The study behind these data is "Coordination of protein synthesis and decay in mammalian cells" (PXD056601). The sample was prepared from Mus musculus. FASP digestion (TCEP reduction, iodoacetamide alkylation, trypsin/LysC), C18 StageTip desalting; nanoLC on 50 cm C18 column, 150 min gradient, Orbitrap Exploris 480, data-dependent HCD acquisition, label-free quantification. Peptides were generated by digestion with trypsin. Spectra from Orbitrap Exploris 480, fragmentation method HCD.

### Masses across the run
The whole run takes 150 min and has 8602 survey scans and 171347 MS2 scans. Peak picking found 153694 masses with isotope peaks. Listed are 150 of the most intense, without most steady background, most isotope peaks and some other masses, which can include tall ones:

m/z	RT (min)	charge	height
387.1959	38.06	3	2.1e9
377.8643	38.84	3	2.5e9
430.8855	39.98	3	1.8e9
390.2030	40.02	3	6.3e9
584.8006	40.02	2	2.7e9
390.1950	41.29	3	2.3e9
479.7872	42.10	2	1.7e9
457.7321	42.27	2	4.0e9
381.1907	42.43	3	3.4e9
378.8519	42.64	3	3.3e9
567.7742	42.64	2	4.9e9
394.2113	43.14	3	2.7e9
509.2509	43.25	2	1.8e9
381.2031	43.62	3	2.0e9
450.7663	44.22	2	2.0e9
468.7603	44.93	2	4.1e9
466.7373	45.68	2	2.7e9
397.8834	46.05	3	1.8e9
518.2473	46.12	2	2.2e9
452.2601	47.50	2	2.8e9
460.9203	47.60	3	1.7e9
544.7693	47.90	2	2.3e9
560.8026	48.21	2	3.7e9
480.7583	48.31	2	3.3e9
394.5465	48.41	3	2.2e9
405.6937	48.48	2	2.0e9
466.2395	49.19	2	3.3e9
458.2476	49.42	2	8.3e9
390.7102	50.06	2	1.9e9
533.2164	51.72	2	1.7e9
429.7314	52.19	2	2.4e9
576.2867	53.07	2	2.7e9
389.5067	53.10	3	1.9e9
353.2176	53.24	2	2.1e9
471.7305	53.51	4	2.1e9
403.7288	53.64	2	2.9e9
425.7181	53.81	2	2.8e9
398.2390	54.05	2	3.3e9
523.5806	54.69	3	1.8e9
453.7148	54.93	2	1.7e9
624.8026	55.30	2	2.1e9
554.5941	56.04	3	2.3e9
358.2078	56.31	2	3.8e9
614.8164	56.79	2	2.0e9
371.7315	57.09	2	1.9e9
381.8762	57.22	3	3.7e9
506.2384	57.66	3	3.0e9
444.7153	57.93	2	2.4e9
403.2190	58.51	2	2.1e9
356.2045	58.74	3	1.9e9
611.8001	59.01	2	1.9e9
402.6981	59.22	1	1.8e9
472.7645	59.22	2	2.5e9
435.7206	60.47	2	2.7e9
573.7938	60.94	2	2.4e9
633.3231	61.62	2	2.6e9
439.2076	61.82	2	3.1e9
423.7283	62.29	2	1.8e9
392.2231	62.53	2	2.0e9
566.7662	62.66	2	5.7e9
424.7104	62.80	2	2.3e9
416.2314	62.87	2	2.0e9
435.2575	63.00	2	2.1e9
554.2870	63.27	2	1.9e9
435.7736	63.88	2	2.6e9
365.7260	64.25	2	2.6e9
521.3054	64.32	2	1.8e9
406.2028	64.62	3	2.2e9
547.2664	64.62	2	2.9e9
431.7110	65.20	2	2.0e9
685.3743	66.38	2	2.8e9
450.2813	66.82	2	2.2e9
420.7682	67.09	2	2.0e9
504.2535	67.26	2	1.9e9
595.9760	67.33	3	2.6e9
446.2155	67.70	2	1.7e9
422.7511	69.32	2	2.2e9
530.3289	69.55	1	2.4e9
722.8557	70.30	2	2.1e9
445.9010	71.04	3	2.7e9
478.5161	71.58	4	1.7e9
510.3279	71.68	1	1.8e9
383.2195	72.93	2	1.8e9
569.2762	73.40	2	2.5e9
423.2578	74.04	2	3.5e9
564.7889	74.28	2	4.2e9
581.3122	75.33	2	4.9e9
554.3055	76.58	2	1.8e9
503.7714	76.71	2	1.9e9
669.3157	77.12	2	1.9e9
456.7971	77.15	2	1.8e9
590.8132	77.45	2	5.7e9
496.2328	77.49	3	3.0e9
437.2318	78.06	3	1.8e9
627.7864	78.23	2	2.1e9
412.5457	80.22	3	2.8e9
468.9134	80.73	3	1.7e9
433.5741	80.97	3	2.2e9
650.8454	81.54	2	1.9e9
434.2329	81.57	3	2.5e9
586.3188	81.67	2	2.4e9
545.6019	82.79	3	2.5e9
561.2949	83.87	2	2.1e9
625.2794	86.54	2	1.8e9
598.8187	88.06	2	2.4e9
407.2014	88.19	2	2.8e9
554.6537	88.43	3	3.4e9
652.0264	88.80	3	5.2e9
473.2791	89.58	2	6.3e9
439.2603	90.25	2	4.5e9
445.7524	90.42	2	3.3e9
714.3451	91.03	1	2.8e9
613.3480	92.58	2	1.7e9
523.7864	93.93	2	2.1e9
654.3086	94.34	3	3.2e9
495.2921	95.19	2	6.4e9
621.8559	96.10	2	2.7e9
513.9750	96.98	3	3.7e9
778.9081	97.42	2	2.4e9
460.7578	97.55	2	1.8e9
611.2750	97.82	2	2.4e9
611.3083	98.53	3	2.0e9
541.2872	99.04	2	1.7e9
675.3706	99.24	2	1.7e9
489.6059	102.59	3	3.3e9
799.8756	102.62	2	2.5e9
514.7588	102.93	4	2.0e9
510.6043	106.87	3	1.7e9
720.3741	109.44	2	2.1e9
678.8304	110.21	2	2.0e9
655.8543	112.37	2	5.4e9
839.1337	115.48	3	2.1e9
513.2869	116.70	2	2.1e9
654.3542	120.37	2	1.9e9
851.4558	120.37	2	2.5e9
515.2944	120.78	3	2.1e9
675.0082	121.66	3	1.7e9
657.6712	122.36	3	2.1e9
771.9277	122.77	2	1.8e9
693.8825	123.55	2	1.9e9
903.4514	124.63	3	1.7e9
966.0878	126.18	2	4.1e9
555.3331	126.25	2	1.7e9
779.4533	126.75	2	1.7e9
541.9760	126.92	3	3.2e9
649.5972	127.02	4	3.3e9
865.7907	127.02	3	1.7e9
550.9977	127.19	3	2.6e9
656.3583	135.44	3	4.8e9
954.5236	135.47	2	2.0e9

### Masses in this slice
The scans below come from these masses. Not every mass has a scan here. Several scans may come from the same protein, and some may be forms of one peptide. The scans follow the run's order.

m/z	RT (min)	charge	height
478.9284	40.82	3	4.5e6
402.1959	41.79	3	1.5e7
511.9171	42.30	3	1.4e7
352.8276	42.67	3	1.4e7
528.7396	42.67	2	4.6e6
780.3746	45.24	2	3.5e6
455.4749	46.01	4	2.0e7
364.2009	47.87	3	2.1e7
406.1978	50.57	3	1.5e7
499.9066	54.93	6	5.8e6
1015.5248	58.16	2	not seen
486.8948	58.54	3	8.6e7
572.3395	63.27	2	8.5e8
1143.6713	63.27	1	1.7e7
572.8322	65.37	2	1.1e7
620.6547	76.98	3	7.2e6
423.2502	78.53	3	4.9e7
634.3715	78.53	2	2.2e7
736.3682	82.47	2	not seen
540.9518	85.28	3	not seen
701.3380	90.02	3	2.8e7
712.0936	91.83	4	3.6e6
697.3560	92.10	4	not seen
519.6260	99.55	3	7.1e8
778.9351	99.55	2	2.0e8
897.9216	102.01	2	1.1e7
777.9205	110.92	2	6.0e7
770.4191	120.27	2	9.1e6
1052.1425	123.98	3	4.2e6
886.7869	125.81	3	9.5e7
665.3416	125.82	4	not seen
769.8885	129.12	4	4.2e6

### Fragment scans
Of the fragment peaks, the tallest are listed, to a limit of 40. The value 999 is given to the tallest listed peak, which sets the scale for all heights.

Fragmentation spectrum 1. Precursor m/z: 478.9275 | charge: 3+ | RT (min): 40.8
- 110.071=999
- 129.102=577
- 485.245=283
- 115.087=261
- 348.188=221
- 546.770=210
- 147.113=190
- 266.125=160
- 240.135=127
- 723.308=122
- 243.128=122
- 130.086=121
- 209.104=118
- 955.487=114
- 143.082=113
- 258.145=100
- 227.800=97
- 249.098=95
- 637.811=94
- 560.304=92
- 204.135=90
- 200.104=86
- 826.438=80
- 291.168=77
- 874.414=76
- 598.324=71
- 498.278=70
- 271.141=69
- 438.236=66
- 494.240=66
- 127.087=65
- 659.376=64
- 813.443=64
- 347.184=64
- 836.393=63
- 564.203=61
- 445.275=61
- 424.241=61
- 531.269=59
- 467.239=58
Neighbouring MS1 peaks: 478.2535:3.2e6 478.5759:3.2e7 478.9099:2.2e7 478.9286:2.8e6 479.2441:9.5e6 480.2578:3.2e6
Proposed sequence: HQVEKGPVDAVQK
Conf.: 0.99
Peak annotations: 110.07: H immonium, 129.10: y1-H2O, 130.09: y1-NH3, 147.11: y1, 249.10: b2-NH3, 258.15: y2-NH3, 266.13: b2, 347.18: b3-H2O, 438.24: b8^2, 445.28: y4, 494.24: b4, 531.27: b10^2, 560.30: y5, 659.38: y6, 813.44: y8
Apparently also in the isolation window: AAQAHEDIIHGSGK, charge 3, m/z 478.57; its peaks: 143.08: b2, 204.14: y2, 271.14: b3, 291.17: y3, 348.19: y4, 485.25: y5, 723.31: b7, 826.44: y8, 836.39: b8, 955.49: y9

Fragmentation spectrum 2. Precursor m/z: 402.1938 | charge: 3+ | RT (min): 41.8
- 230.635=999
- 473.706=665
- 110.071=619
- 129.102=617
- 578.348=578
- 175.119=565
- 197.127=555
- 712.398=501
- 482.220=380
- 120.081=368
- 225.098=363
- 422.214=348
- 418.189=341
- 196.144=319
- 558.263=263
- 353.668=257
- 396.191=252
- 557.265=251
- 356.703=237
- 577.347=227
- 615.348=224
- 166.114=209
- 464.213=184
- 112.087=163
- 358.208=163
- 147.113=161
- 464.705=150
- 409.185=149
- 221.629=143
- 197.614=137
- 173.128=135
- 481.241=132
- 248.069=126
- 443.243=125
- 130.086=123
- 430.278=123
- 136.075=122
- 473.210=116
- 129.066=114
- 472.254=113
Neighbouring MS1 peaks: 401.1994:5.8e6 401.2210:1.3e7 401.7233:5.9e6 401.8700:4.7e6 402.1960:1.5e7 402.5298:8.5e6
Proposed sequence: QLQEMDERR
Conf.: 0.99
Peak annotations: 112.09: R-NH3 immonium, 166.11: y2^2, 175.12: y1, 221.63: y3-H2O^2, 230.64: y3^2, 353.67: y5^2, 396.19: precursor-H2O^3, 409.19: y6-H2O^2, 418.19: y6^2, 473.21: y7-H2O^2, 473.71: y7-NH3^2, 481.24: b4-H2O, 482.22: y7^2, 558.26: y4-NH3

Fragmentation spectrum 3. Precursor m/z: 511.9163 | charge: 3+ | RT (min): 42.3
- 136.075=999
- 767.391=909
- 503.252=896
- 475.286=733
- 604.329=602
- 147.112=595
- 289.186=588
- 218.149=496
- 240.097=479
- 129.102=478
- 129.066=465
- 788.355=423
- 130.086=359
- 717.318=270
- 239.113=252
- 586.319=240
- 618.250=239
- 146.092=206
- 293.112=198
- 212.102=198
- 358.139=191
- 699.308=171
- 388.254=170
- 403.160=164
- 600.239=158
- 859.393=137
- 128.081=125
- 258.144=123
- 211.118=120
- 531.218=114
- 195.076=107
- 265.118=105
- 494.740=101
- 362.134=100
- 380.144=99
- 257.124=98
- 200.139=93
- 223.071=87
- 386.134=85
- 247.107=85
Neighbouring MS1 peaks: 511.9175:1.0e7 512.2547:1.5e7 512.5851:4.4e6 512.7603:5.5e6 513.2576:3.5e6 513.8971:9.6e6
Proposed sequence: LDNDTNATKADVEK
Conf.: 0.60
Other candidates: another sequence or form (confidence 0.40)
Peak annotations: 129.10: y1-H2O, 130.09: y1-NH3, 147.11: y1, 258.14: y2-H2O
Apparently also in the isolation window: QQYESVAAK, charge 2, m/z 512.26; its peaks: 218.15: y2, 257.12: b2, 289.19: y3, 388.25: y4, 475.29: y5, 604.33: y6, 767.39: y7

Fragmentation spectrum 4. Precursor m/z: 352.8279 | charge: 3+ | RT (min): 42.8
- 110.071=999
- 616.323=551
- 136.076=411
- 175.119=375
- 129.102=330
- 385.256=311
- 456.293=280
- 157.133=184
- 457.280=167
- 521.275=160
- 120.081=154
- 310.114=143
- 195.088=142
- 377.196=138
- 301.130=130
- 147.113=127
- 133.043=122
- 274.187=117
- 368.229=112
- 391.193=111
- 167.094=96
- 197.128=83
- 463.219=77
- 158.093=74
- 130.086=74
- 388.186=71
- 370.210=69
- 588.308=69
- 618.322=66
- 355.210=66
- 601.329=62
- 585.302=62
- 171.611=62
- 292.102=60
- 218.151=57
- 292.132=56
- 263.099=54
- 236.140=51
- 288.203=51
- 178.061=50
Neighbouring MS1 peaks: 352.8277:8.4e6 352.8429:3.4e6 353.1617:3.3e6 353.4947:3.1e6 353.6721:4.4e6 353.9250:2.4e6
Proposed sequence: MDGHC[Carbamidomethyl]APLR
Conf.: 0.99
Peak annotations: 110.07: H immonium, 133.04: C(cam) immonium, 158.09: y1-NH3, 167.09: internal-GH-CO, 175.12: y1, 195.09: internal-GH, 288.20: y2, 310.11: internal-DGH, 368.23: y3-NH3, 377.20: y6^2, 385.26: y3, 456.29: y4, 463.22: y8^2, 616.32: y5

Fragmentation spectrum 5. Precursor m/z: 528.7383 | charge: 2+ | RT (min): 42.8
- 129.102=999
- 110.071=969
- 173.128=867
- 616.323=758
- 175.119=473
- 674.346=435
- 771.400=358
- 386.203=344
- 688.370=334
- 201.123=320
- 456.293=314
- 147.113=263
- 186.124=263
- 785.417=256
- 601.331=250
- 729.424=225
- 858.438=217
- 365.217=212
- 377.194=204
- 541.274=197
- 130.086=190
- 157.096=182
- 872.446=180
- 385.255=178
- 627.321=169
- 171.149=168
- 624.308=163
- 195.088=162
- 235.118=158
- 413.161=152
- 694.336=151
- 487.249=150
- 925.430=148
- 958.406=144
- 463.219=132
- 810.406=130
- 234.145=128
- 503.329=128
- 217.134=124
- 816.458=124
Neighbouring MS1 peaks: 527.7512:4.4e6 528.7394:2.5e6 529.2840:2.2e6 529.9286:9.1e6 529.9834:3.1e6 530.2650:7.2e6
Same neutral mass as scan 4, at another charge and at about the same time. The peaks in common include that scan's y1, y3, y4, y5, y6^2 and y8^2.
Proposed sequence: MDGHC[Carbamidomethyl]APLR
Conf.: 0.99
Peak annotations: 110.07: H immonium, 175.12: y1, 377.19: y6^2, 385.26: y3, 456.29: y4, 463.22: y8^2, 616.32: y5, 810.41: y7, 925.43: y8

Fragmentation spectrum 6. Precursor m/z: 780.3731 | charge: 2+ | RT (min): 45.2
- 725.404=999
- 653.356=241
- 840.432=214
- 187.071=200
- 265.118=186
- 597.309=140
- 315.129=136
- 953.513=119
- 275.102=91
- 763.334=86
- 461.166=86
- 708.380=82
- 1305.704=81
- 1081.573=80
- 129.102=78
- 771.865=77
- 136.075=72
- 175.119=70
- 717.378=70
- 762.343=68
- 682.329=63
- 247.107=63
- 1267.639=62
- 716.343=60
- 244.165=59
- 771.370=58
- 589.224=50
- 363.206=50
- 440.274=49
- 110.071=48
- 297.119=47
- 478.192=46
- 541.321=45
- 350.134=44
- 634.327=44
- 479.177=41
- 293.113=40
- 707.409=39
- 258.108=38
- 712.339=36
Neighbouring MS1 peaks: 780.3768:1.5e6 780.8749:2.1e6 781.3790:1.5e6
Proposed sequence: EYGEQIDPSTHRK
Conf.: 0.99
Peak annotations: 110.07: H immonium, 129.10: y1-H2O, 136.08: Y immonium, 187.07: internal-GE, 258.11: internal-EQ, 265.12: a2, 275.10: b2-H2O, 293.11: b2, 297.12: internal-GEQ-H2O, 315.13: internal-GEQ, 350.13: b3, 363.21: y6^2, 440.27: y3, 461.17: b4-H2O, 478.19: internal-YGEQ, 479.18: b4, 541.32: y4, 589.22: b5-H2O, 634.33: y11^2, 708.38: y6-NH3, 725.40: y6, 771.37: precursor-H2O^2, 771.87: precursor-NH3^2, 840.43: y7, 953.51: y8, 1081.57: y9, 1267.64: y11

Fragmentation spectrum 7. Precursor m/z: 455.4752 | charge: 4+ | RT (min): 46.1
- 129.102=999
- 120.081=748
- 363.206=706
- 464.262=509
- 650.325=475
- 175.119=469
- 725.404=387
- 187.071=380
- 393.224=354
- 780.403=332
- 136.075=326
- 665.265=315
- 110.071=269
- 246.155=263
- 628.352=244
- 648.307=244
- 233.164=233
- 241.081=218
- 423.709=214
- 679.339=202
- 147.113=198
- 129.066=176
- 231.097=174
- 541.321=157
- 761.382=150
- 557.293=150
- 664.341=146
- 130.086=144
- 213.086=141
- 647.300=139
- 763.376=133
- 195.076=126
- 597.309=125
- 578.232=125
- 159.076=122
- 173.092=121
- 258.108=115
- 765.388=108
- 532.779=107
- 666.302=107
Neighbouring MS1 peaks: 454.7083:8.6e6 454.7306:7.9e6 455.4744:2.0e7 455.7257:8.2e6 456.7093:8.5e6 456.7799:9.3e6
Compared with scan 6, this peptide measures about 259.14 Da heavier. Recurring here: scan 6's y4, y6 and y6^2.
Proposed sequence: MKEYGEQIDPSTHRK
Conf.: 0.90
Peak annotations: 110.07: H immonium, 129.10: y1-H2O, 130.09: y1-NH3, 136.08: Y immonium, 147.11: y1, 363.21: y6^2, 532.78: y9-NH3^2, 541.32: y4, 628.35: y5, 725.40: y6

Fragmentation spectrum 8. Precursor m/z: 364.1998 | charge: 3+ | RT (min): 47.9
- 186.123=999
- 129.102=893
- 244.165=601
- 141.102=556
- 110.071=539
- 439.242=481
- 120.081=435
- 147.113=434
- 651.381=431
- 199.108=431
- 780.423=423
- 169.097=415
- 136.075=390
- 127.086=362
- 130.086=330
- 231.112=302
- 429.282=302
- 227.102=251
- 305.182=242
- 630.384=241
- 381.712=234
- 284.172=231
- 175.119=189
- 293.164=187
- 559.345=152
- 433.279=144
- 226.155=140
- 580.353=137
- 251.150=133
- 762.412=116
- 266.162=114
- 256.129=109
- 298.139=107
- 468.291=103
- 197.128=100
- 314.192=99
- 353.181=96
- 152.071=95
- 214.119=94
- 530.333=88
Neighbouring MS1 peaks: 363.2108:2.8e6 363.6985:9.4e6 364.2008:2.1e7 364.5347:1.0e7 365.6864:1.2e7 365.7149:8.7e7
Proposed sequence: NVPEAFKGTK
Conf.: 0.99
Peak annotations: 120.08: F immonium, 129.10: y1-H2O, 130.09: y1-NH3, 147.11: y1, 186.12: a2, 214.12: b2, 293.16: b3-H2O, 298.14: internal-PEA, 305.18: y3, 381.71: y7-H2O^2, 433.28: y4, 439.24: y8^2, 651.38: y6, 762.41: y7-H2O, 780.42: y7

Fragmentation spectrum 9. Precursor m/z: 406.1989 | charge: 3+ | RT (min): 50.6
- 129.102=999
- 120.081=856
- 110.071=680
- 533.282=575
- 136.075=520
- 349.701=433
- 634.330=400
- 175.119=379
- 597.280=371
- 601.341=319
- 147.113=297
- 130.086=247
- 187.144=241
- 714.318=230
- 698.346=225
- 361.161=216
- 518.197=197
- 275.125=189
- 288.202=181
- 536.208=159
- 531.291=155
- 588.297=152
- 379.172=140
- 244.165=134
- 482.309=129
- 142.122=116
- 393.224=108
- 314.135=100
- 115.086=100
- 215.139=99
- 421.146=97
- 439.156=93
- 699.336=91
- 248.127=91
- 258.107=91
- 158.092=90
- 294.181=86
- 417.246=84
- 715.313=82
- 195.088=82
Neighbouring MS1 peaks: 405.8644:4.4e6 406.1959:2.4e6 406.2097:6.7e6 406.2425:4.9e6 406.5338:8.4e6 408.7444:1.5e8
Proposed sequence: unassigned

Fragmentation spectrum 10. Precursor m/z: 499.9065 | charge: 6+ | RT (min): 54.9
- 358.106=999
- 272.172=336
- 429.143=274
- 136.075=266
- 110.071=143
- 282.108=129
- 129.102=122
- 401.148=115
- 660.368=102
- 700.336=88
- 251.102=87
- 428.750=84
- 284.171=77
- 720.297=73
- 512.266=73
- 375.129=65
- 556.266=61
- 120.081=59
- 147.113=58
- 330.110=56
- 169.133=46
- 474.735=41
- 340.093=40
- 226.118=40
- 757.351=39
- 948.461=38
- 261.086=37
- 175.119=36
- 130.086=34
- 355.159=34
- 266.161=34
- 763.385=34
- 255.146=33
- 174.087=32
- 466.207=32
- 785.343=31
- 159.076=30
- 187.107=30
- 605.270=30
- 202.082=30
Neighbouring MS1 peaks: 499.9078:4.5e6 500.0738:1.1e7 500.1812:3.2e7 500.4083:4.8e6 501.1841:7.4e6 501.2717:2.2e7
Proposed sequence: NSSYVHGGVDASGKPQEAVYGQNDIHHK
Conf.: 0.60
Other candidates: another sequence or form (confidence 0.40)
Peak annotations: 110.07: H immonium, 129.10: y1-H2O, 130.09: y1-NH3, 136.08: Y immonium, 147.11: y1, 174.09: a2, 202.08: b2, 266.16: y2-H2O, 284.17: y2, 355.16: internal-PQE, 474.74: y8^2, 556.27: y9^2, 763.39: y6, 948.46: y8

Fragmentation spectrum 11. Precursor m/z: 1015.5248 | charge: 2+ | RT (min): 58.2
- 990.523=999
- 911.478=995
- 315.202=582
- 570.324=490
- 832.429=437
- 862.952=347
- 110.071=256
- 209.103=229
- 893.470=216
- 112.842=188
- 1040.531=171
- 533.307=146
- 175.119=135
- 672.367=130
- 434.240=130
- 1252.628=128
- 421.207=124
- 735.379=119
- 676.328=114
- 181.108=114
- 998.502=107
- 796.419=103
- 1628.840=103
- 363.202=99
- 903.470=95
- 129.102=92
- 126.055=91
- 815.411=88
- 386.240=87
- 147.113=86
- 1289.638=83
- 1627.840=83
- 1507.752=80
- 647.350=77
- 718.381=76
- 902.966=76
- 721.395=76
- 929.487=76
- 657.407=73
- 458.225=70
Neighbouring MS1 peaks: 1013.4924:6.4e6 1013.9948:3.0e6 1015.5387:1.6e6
Proposed sequence: HAPPPAAVNGQPPPEPSAPAK
Conf.: 0.99
Peak annotations: 110.07: H immonium, 129.10: y1-H2O, 147.11: y1, 181.11: a2, 209.10: b2, 315.20: y3, 363.20: internal-APPP, 386.24: y4, 421.21: internal-PPPE, 434.24: internal-PPPAA, 533.31: internal-PPPAAV, 570.32: y6, 796.42: y8, 862.95: y18^2, 893.47: y9, 902.97: y19-NH3^2, 903.47: y19-NH3^2 13C, 911.48: y19^2, 990.52: y10, 1040.53: b11, 1289.64: y13, 1627.84: y17, 1628.84: y17 13C

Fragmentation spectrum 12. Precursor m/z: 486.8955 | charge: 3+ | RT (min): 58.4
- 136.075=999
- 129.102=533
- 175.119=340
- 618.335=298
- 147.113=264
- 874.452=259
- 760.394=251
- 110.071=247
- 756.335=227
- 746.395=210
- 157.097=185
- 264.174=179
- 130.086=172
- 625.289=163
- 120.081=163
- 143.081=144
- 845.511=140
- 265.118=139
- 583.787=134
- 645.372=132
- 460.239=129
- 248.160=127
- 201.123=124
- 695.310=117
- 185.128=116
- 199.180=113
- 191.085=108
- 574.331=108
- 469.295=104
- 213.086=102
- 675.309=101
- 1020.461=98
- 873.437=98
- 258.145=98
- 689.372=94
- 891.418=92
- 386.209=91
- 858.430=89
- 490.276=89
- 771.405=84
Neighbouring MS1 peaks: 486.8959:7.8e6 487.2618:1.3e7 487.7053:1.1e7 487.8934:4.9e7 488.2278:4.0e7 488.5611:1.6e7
Proposed sequence: YEVFRTEEEEK
Conf.: 0.60
Other candidates: another sequence or form (confidence 0.40)
Peak annotations: 120.08: F immonium, 129.10: y1-H2O, 130.09: y1-NH3, 136.08: Y immonium, 147.11: y1, 258.15: y2-H2O, 265.12: a2, 583.79: y9^2

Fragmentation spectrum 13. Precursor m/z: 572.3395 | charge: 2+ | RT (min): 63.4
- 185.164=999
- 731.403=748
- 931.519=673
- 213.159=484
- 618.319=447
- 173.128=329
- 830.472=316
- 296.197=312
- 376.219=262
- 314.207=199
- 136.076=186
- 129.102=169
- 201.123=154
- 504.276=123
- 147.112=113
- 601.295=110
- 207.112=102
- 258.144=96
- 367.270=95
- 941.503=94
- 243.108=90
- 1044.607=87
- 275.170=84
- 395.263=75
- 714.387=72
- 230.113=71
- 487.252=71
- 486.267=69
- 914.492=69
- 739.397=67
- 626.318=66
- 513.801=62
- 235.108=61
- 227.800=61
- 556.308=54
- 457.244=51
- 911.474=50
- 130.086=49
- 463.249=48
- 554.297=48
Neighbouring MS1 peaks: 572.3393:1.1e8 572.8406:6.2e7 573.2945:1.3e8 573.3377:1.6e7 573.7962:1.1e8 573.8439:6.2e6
Proposed sequence: VLTVINQTQK
Conf.: 0.99
Peak annotations: 129.10: y1-H2O, 130.09: y1-NH3, 147.11: y1, 173.13: internal-TV-CO, 185.16: a2, 201.12: internal-TV, 213.16: b2, 230.11: internal-QT, 243.11: internal-NQ, 258.14: y2-NH3, 275.17: y2, 296.20: b3-H2O, 314.21: b3, 376.22: y3, 395.26: b4-H2O, 486.27: y4-H2O, 487.25: y4-NH3, 504.28: y4, 513.80: y9-H2O^2, 601.30: y5-NH3, 618.32: y5, 731.40: y6, 830.47: y7, 914.49: y8-NH3, 931.52: y8, 1044.61: y9

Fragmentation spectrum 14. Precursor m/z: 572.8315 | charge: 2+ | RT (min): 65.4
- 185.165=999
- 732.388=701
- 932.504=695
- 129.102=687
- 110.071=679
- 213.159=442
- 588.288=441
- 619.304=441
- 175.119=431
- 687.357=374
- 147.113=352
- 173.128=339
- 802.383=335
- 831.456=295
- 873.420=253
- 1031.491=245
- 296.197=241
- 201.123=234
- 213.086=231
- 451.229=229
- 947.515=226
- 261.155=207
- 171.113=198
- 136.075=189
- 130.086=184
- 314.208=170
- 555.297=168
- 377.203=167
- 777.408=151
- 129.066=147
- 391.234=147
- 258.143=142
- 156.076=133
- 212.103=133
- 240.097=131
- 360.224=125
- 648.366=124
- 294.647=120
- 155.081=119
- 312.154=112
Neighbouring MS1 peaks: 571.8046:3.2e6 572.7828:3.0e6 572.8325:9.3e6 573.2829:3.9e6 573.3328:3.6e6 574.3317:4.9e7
Compared with scan 13, this peptide measures about 0.98 Da heavier. Recurring here: scan 13's b2, b3 and y1. Shifted by that mass: scan 13's y3 to 377.20, y5 to 619.30, y6 to 732.39, y7 to 831.46, y8 to 932.50.
Proposed sequence: VLTVINQTQ[Deamidated]K
Conf.: 0.85
Other candidates: VLTVIN[Deamidated]QTQK (confidence 0.05)
Positional isomers that this scan does not fully resolve.
Peak annotations for the first candidate: 129.10: y1-H2O, 130.09: y1-NH3, 147.11: y1, 185.17: a2, 213.16: b2, 258.14: y2-H2O, 296.20: b3-H2O, 314.21: b3, 377.20: y3, 619.30: y5, 732.39: y6, 831.46: y7, 932.50: y8

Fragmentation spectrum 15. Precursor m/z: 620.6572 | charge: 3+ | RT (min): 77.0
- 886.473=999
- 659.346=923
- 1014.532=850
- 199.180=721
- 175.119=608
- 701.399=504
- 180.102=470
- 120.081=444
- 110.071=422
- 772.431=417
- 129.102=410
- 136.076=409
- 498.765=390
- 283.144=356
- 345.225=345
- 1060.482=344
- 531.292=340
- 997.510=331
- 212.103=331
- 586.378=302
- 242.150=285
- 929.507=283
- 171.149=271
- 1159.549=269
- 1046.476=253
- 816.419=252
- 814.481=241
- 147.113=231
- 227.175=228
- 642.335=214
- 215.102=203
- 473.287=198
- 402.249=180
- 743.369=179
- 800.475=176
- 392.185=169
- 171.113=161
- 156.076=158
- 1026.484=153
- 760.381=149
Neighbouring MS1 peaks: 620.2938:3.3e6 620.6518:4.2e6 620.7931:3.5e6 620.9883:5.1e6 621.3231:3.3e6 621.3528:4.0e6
Proposed sequence: VVSRN[Deamidated]GESSELDLQGIR
Conf.: 0.40
Other candidates: another sequence or form (confidence 0.60)
Peak annotations: 171.15: a2, 175.12: y1, 345.23: y3, 473.29: y4, 586.38: y5, 701.40: y6, 743.37: b7, 814.48: y7, 1046.48: b10, 1159.55: b11

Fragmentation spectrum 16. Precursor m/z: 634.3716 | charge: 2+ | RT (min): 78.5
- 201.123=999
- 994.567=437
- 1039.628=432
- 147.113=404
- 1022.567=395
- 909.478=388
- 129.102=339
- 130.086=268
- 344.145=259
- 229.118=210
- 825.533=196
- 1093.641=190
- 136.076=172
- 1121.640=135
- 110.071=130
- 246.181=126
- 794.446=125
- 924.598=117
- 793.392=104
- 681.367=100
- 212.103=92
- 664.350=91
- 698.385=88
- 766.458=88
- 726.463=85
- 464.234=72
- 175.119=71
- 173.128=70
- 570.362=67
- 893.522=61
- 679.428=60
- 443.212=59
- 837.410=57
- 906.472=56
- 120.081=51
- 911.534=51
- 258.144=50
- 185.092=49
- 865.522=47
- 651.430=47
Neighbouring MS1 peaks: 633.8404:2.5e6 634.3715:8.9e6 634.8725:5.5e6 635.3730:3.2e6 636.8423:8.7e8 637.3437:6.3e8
Proposed sequence: DIDVVRPNIVK
Conf.: 0.99
Peak annotations: 129.10: y1-H2O, 130.09: y1-NH3, 147.11: y1, 201.12: a2, 212.10: internal-PN, 229.12: b2, 246.18: y2, 344.15: b3, 443.21: b4, 570.36: y5, 698.39: b6, 726.46: y6, 825.53: y7, 909.48: b8, 924.60: y8, 994.57: a9, 1022.57: b9, 1039.63: y9, 1093.64: a10, 1121.64: b10

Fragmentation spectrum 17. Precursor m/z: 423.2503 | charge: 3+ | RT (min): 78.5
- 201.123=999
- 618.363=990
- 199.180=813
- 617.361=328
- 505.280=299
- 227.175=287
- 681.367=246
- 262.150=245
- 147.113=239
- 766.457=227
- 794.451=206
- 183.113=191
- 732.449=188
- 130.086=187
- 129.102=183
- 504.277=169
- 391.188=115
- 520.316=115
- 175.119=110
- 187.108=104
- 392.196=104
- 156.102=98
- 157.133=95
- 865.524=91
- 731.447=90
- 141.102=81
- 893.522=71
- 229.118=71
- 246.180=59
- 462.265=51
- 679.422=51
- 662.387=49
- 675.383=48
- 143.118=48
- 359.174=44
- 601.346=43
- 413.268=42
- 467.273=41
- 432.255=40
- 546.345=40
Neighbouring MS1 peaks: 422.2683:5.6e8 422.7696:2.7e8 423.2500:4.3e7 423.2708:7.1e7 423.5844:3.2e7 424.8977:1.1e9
Same neutral mass as scan 16, at another charge and at about the same time. Shared peaks include that scan's b2, y1 and y2.
Proposed sequence: DIDVVRPNIVK
Conf.: 0.90
Peak annotations: 129.10: y1-H2O, 130.09: y1-NH3, 147.11: y1, 201.12: a2, 229.12: b2, 246.18: y2, 413.27: y7^2, 467.27: internal-VRPN, 520.32: y9^2

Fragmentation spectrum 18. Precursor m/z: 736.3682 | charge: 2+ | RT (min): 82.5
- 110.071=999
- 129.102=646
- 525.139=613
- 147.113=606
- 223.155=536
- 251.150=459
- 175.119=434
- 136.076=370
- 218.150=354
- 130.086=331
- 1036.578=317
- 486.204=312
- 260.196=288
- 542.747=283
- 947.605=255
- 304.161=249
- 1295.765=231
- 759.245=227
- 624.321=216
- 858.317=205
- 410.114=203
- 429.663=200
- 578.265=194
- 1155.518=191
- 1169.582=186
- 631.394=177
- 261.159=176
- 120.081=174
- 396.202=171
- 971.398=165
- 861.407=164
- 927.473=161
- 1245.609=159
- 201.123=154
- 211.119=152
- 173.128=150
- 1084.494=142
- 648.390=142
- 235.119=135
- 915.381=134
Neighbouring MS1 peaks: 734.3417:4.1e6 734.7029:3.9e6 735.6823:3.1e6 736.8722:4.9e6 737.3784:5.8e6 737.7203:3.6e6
Proposed sequence: C[Pyro-carbamidomethyl]EHDPHVLLAVAK
Conf.: 0.70
Other candidates: another sequence or form (confidence 0.30)
Peak annotations: 110.07: H immonium, 129.10: y1-H2O, 130.09: y1-NH3, 147.11: y1, 201.12: y2-NH3, 218.15: y2, 235.12: internal-PH, 410.11: b3, 429.66: b7^2, 486.20: b8^2, 525.14: b4, 542.75: b9^2, 578.27: b10^2, 631.39: internal-PHVLLA, 759.25: b6, 858.32: b7, 947.61: y9, 971.40: b8, 1084.49: b9, 1155.52: b10

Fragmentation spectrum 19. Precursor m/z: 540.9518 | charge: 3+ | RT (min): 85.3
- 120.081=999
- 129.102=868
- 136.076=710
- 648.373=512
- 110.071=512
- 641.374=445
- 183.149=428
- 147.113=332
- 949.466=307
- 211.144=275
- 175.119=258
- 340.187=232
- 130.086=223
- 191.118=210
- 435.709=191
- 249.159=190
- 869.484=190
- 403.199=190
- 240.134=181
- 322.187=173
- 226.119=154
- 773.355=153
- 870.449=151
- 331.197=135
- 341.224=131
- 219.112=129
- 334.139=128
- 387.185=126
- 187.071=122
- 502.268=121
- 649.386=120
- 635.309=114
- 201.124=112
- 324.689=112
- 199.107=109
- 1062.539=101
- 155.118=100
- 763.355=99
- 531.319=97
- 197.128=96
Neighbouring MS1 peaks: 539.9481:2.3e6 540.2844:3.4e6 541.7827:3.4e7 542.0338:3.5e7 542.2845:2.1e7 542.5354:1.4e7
Proposed sequence: AFVGPLSPSKAEDFR
Conf.: 0.90
Peak annotations: 120.08: F immonium, 175.12: y1, 191.12: a2, 219.11: b2, 322.19: y2, 949.47: y8

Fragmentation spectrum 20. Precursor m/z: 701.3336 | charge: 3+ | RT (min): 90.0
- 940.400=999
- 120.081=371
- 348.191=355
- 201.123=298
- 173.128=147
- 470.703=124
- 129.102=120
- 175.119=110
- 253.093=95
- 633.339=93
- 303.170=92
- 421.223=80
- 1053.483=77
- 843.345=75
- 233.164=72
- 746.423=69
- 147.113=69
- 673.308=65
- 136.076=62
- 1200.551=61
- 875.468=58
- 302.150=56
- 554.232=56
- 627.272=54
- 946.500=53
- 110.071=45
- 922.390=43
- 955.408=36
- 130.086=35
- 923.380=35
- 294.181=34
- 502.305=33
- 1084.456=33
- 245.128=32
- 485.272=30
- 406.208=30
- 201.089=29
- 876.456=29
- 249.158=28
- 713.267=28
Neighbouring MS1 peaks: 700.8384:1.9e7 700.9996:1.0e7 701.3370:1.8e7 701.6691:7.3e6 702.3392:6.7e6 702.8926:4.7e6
Proposed sequence: not identified

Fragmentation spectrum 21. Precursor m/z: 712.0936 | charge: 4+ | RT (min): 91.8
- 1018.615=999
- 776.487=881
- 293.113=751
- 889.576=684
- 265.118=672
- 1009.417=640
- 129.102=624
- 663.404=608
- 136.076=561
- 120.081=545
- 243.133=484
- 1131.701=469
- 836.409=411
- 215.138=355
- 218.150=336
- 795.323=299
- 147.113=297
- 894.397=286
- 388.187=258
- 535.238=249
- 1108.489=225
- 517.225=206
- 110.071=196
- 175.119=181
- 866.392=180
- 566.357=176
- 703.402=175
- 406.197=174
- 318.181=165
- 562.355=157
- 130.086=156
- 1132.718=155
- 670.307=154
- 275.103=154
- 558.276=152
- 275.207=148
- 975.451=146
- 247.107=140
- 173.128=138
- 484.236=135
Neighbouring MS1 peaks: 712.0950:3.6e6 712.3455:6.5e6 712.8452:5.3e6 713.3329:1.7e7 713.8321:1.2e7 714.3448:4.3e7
Proposed sequence: IPTNDELLYDPEKDNRDQAWVDAK
Conf.: 0.60
Other candidates: another sequence or form (confidence 0.40)
Peak annotations: 129.10: y1-H2O, 130.09: y1-NH3, 136.08: Y immonium, 147.11: y1, 218.15: y2, 670.31: b6, 836.41: y14^2, 975.45: y16^2
Apparently also in the isolation window: EYIEIITSSIKK, charge 2, m/z 712.41; its peaks: 275.21: y2, 293.11: b2, 406.20: b3, 535.24: b4, 562.36: y5, 663.40: y6, 776.49: y7, 889.58: y8, 1018.62: y9, 1131.70: y10

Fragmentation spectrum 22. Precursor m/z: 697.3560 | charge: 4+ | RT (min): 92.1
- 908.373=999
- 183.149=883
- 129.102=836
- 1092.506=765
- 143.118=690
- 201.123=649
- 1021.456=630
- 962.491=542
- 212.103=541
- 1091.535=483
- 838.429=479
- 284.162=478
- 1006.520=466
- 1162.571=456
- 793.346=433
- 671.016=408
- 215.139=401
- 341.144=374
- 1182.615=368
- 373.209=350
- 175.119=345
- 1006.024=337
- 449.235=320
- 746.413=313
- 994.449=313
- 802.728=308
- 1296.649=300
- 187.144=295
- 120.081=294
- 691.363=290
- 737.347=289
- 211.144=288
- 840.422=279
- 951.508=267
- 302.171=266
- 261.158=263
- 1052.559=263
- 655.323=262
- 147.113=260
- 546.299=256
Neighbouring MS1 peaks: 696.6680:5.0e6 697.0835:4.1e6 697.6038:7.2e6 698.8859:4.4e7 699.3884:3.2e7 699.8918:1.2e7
Proposed sequence: AVPLGGSDGLKADGLC[Carbamidomethyl]LAESETVNKER
Conf.: 0.90
Peak annotations: 143.12: a2, 175.12: y1, 546.30: y4, 746.41: y6, 802.73: y23^3, 840.42: y24^3, 962.49: y8, 1091.54: y9, 1162.57: y10
Apparently also in the isolation window: STLAIDWDSETR, charge 2, m/z 697.33; its peaks: 302.17: b3, 373.21: b4, 793.35: y6, 908.37: y7, 1021.46: y8

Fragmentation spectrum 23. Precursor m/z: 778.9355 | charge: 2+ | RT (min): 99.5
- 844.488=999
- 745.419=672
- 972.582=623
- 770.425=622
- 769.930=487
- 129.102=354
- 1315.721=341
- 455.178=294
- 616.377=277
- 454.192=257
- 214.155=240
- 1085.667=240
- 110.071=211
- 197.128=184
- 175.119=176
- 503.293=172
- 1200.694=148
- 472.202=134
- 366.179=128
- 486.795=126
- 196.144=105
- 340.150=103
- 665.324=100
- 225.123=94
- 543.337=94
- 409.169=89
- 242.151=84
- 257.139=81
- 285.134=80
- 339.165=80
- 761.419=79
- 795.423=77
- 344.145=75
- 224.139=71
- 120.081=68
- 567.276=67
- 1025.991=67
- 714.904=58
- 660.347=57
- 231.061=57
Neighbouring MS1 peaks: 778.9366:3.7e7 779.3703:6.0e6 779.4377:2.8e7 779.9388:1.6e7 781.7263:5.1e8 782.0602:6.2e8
Proposed sequence: QLDDLKVELSQLR
Conf.: 0.99
Peak annotations: 175.12: y1, 214.16: a2, 224.14: b2-H2O, 225.12: b2-NH3, 231.06: internal-DD, 242.15: b2, 339.17: b3-H2O, 340.15: b3-NH3, 344.15: internal-LDD, 454.19: b4-H2O, 455.18: b4-NH3, 472.20: b4, 486.80: y8^2, 503.29: y4, 543.34: y9^2, 567.28: b5-H2O, 616.38: y5, 714.90: y12^2, 745.42: y6, 769.93: precursor-H2O^2, 770.43: precursor-NH3^2, 795.42: b7-NH3, 844.49: y7, 972.58: y8, 1085.67: y9, 1200.69: y10, 1315.72: y11

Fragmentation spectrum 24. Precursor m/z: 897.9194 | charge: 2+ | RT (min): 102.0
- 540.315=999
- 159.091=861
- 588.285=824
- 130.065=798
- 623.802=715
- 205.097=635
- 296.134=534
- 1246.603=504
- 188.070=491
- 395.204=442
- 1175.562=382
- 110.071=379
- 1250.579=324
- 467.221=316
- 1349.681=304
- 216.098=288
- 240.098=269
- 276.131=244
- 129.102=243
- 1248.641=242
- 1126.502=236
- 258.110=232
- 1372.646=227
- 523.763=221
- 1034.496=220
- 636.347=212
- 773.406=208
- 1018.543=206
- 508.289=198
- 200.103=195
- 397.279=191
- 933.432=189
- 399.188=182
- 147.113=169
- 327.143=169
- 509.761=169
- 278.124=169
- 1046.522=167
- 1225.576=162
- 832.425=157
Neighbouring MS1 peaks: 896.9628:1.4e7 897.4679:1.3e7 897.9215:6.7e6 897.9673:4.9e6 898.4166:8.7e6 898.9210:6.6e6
Proposed sequence: TNTEVSEAMAEMSLGPK
Conf.: 0.90
Peak annotations: 129.10: y1-H2O, 147.11: y1, 216.10: b2, 832.43: y8, 1034.50: y10, 1250.58: y12

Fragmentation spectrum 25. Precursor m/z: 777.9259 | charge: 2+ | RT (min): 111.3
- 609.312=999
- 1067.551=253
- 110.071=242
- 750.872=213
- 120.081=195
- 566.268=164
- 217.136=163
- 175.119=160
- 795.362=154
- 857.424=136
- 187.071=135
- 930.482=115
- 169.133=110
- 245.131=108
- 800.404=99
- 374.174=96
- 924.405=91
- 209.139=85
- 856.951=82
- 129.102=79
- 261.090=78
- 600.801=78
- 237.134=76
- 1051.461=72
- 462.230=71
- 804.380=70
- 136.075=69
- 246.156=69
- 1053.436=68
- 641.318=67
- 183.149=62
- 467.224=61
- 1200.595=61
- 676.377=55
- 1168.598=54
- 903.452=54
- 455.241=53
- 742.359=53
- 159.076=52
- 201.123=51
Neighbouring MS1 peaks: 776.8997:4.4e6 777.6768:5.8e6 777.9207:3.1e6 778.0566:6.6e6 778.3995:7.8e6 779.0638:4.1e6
Proposed sequence: no peptide assigned
Part of the spectrum fits: AFVHWYVGEGMEEGEFSEAR, charge 3, m/z 777.34; its peaks: 175.12: y1, 246.16: y2, 455.24: b4, 462.23: y4, 641.32: b5, 795.36: y7, 804.38: b6, 903.45: b7, 924.41: y8

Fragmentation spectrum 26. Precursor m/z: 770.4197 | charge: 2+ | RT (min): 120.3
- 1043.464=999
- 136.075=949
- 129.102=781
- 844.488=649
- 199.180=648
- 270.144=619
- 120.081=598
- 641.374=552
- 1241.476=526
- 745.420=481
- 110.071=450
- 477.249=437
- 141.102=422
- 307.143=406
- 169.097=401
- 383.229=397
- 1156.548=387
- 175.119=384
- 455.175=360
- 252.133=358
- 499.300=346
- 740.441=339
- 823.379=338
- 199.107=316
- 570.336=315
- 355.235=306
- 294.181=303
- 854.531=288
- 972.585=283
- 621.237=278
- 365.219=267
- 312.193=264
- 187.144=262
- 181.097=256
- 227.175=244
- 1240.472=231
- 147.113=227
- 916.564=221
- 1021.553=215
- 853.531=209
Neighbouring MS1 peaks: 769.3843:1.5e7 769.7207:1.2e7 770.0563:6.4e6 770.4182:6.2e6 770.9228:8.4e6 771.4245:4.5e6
Proposed sequence: Q[Ammonia-loss]LDDLKVELSQLR
Conf.: 0.35
Other candidates: another sequence or form (confidence 0.65)
Peak annotations: 175.12: y1, 455.18: b4, 745.42: y6, 844.49: y7, 972.59: y8

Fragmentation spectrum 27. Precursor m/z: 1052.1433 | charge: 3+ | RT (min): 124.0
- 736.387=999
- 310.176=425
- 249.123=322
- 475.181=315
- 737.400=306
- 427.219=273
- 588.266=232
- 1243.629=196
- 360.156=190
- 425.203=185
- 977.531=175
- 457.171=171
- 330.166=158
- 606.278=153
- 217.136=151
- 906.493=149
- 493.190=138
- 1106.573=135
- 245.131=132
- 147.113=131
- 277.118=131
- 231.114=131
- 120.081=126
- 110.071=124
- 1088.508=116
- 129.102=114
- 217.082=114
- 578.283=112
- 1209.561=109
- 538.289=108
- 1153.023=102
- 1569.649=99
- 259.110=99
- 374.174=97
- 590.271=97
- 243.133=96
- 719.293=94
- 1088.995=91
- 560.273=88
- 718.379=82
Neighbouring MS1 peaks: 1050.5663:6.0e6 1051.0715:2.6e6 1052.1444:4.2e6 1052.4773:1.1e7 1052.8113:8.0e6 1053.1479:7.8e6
Proposed sequence: EFTDLMIEMEDQTNDVHEAGIPTLDYK
Conf.: 0.99
Peak annotations: 110.07: H immonium, 120.08: F immonium, 129.10: y1-H2O, 147.11: y1, 217.08: internal-TD, 217.14: internal-LM-CO, 243.13: internal-IE, 245.13: internal-LM, 249.12: a2, 259.11: b2-H2O, 277.12: b2, 310.18: y2, 330.17: internal-TDL, 360.16: b3-H2O, 374.17: internal-MIE, 425.20: y3, 427.22: internal-PTLD, 475.18: b4-H2O, 493.19: b4, 538.29: y4, 578.28: a5, 588.27: b5-H2O, 606.28: b5, 718.38: y6-H2O, 736.39: y6, 906.49: y8, 977.53: y9, 1106.57: y10, 1153.02: y20^2, 1209.56: y21^2, 1243.63: y11

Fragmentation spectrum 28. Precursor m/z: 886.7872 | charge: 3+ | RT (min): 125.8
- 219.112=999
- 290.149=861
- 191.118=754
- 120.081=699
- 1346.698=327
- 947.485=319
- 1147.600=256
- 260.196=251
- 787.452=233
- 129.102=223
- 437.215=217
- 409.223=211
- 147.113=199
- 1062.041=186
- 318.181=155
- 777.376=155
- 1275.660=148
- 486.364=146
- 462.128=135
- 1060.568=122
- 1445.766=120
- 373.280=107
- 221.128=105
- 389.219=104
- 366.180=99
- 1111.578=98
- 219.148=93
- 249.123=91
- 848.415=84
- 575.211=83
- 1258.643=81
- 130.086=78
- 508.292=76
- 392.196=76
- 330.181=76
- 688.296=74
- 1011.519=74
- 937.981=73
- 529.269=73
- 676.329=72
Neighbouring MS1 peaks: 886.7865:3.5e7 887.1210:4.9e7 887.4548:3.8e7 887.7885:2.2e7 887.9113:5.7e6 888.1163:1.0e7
Proposed sequence: AFAFVTFADDKVAQSLC[Carbamidomethyl]GEDLIIK
Conf.: 0.99
Peak annotations: 120.08: F immonium, 129.10: y1-H2O, 130.09: y1-NH3, 147.11: y1, 191.12: a2, 219.11: b2, 221.13: internal-TF-CO, 249.12: internal-TF, 260.20: y2, 290.15: b3, 318.18: internal-AFV, 366.18: internal-FAF, 373.28: y3, 409.22: a4, 437.22: b4, 462.13: internal-C[Carbamidomethyl]GED, 486.36: y4, 787.45: y7, 937.98: y17^2, 947.49: y8, 1011.52: y18^2, 1060.57: y9, 1062.04: y19^2, 1111.58: y20^2, 1147.60: y10, 1258.64: y11-NH3, 1275.66: y11, 1346.70: y12, 1445.77: y13

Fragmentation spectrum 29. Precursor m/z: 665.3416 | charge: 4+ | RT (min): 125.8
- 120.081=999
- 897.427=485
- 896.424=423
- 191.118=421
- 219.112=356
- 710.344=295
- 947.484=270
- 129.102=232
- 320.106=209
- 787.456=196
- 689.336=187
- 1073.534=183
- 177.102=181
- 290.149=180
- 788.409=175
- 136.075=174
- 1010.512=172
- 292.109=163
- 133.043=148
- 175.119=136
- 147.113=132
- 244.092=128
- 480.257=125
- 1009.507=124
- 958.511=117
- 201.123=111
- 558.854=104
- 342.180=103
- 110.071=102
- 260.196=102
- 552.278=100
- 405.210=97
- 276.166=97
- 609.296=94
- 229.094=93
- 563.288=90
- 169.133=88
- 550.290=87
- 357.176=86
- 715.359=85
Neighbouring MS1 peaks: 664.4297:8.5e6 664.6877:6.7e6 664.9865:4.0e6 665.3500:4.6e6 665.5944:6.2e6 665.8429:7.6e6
The same neutral mass as scan 28, in a different charge state and at about the same time. The peaks in common include that scan's b2, b3, y1, y2, y7 and y8.
Proposed sequence: AFAFVTFADDKVAQSLC[Carbamidomethyl]GEDLIIK
Conf.: 0.90
Peak annotations: 120.08: F immonium, 129.10: y1-H2O, 133.04: C(cam) immonium, 147.11: y1, 191.12: a2, 219.11: b2, 260.20: y2, 290.15: b3, 787.46: y7, 947.48: y8

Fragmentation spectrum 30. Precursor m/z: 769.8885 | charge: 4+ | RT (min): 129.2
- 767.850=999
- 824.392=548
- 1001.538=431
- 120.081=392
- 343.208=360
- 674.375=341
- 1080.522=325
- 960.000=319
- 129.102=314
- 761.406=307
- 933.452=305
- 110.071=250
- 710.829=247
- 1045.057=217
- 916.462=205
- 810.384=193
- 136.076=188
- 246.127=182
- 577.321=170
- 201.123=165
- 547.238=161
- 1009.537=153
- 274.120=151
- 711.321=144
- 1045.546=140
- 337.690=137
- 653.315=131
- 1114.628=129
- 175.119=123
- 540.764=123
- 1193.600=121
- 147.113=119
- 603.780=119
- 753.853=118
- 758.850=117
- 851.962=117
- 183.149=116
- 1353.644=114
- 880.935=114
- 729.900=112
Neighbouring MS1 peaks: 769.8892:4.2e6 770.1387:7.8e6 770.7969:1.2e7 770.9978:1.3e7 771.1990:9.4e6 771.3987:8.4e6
Proposed sequence: LSVSPLPTLTEDDELLC[Carbamidomethyl]LFGDSPPHPAR
Conf.: 0.90
Peak annotations: 110.07: H immonium, 120.08: F immonium, 175.12: y1, 201.12: b2, 337.69: y6^2, 343.21: y3, 540.76: y10^2, 577.32: y5, 674.38: y6, 761.41: y7, 933.45: y9, 1080.52: y10, 1193.60: y11, 1353.64: y12

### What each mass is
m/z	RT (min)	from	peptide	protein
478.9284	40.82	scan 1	HQVEKGPVDAVQK	Plxnb2
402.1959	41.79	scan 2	QLQEMDERR	Fnbp1l
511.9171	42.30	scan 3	LDNDTNATKADVEK (uncertain)	Fnbp1l, if the peptide is right
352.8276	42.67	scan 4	MDGHC[Carbamidomethyl]APLR	Plxnb2
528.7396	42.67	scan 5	MDGHC[Carbamidomethyl]APLR	Plxnb2
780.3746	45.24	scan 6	EYGEQIDPSTHRK	Cnpy2
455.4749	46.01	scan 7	MKEYGEQIDPSTHRK	Cnpy2
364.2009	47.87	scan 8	NVPEAFKGTK	Wbp2
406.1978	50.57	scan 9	not assigned	-
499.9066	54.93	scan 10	NSSYVHGGVDASGKPQEAVYGQNDIHHK (uncertain)	G3bp2, if the peptide is right
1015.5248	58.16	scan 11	HAPPPAAVNGQPPPEPSAPAK	Larp1
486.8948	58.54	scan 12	YEVFRTEEEEK (uncertain)	Uchl3 (or a close relative), if the peptide is right
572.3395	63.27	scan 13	VLTVINQTQK	Rpl35
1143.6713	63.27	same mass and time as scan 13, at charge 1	VLTVINQTQK	Rpl35
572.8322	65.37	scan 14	VLTVINQTQ[Deamidated]K (site uncertain)	Rpl35
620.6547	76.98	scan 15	VVSRN[Deamidated]GESSELDLQGIR (only a guess)	Cnpy2, if the peptide is right
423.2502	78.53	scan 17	DIDVVRPNIVK	Mrps6
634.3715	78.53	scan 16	DIDVVRPNIVK	Mrps6
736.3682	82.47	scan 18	C[Pyro-carbamidomethyl]EHDPHVLLAVAK (uncertain)	Prpf6, if the peptide is right
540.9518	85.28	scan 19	AFVGPLSPSKAEDFR	Ankle2
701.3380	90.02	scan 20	not assigned	-
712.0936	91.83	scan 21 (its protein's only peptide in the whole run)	IPTNDELLYDPEKDNRDQAWVDAK (uncertain)	Eapp, if the peptide is right (rests on one peptide)
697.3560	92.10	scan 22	AVPLGGSDGLKADGLC[Carbamidomethyl]LAESETVNKER	Ankle2
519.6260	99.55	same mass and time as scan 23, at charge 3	QLDDLKVELSQLR	Rpl35
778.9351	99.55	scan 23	QLDDLKVELSQLR	Rpl35
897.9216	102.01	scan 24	TNTEVSEAMAEMSLGPK	Ankle2
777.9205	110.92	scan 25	not assigned	-
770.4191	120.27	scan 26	Q[Ammonia-loss]LDDLKVELSQLR (only a guess)	Rpl35, if the peptide is right
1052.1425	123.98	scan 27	EFTDLMIEMEDQTNDVHEAGIPTLDYK	Plxnb2
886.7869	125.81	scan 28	AFAFVTFADDKVAQSLC[Carbamidomethyl]GEDLIIK	Tardbp
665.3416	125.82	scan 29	AFAFVTFADDKVAQSLC[Carbamidomethyl]GEDLIIK	Tardbp
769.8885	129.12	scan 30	LSVSPLPTLTEDDELLC[Carbamidomethyl]LFGDSPPHPAR	Plxnb2

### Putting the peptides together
- Scans 1, 4, 5, 27 and 30: 4 peptides of Plexin-B2 (Plxnb2, B2RXS4). These scans cover residues 541-568, 1079-1087, 1256-1282 and 1434-1446 of its 1842 residues.
- Scans 6 and 7: 2 peptides of Protein canopy homolog 2 (Cnpy2, Q9QXT0). These scans cover residues 89-103 of its 182 residues. Scan 15 may belong here too.
- Scans 13, 14 and 23: 2 peptides of Large ribosomal subunit protein uL29 (Rpl35, Q6ZWV7). These scans cover residues 20-32 and 57-66 of its 123 residues. Scan 26 may belong here too.
- Scans 19, 22 and 24: 3 peptides of Ankyrin repeat and LEM domain-containing protein 2 (Ankle2, Q6P1H6). These scans cover residues 279-305, 529-543 and 803-819 of its 964 residues.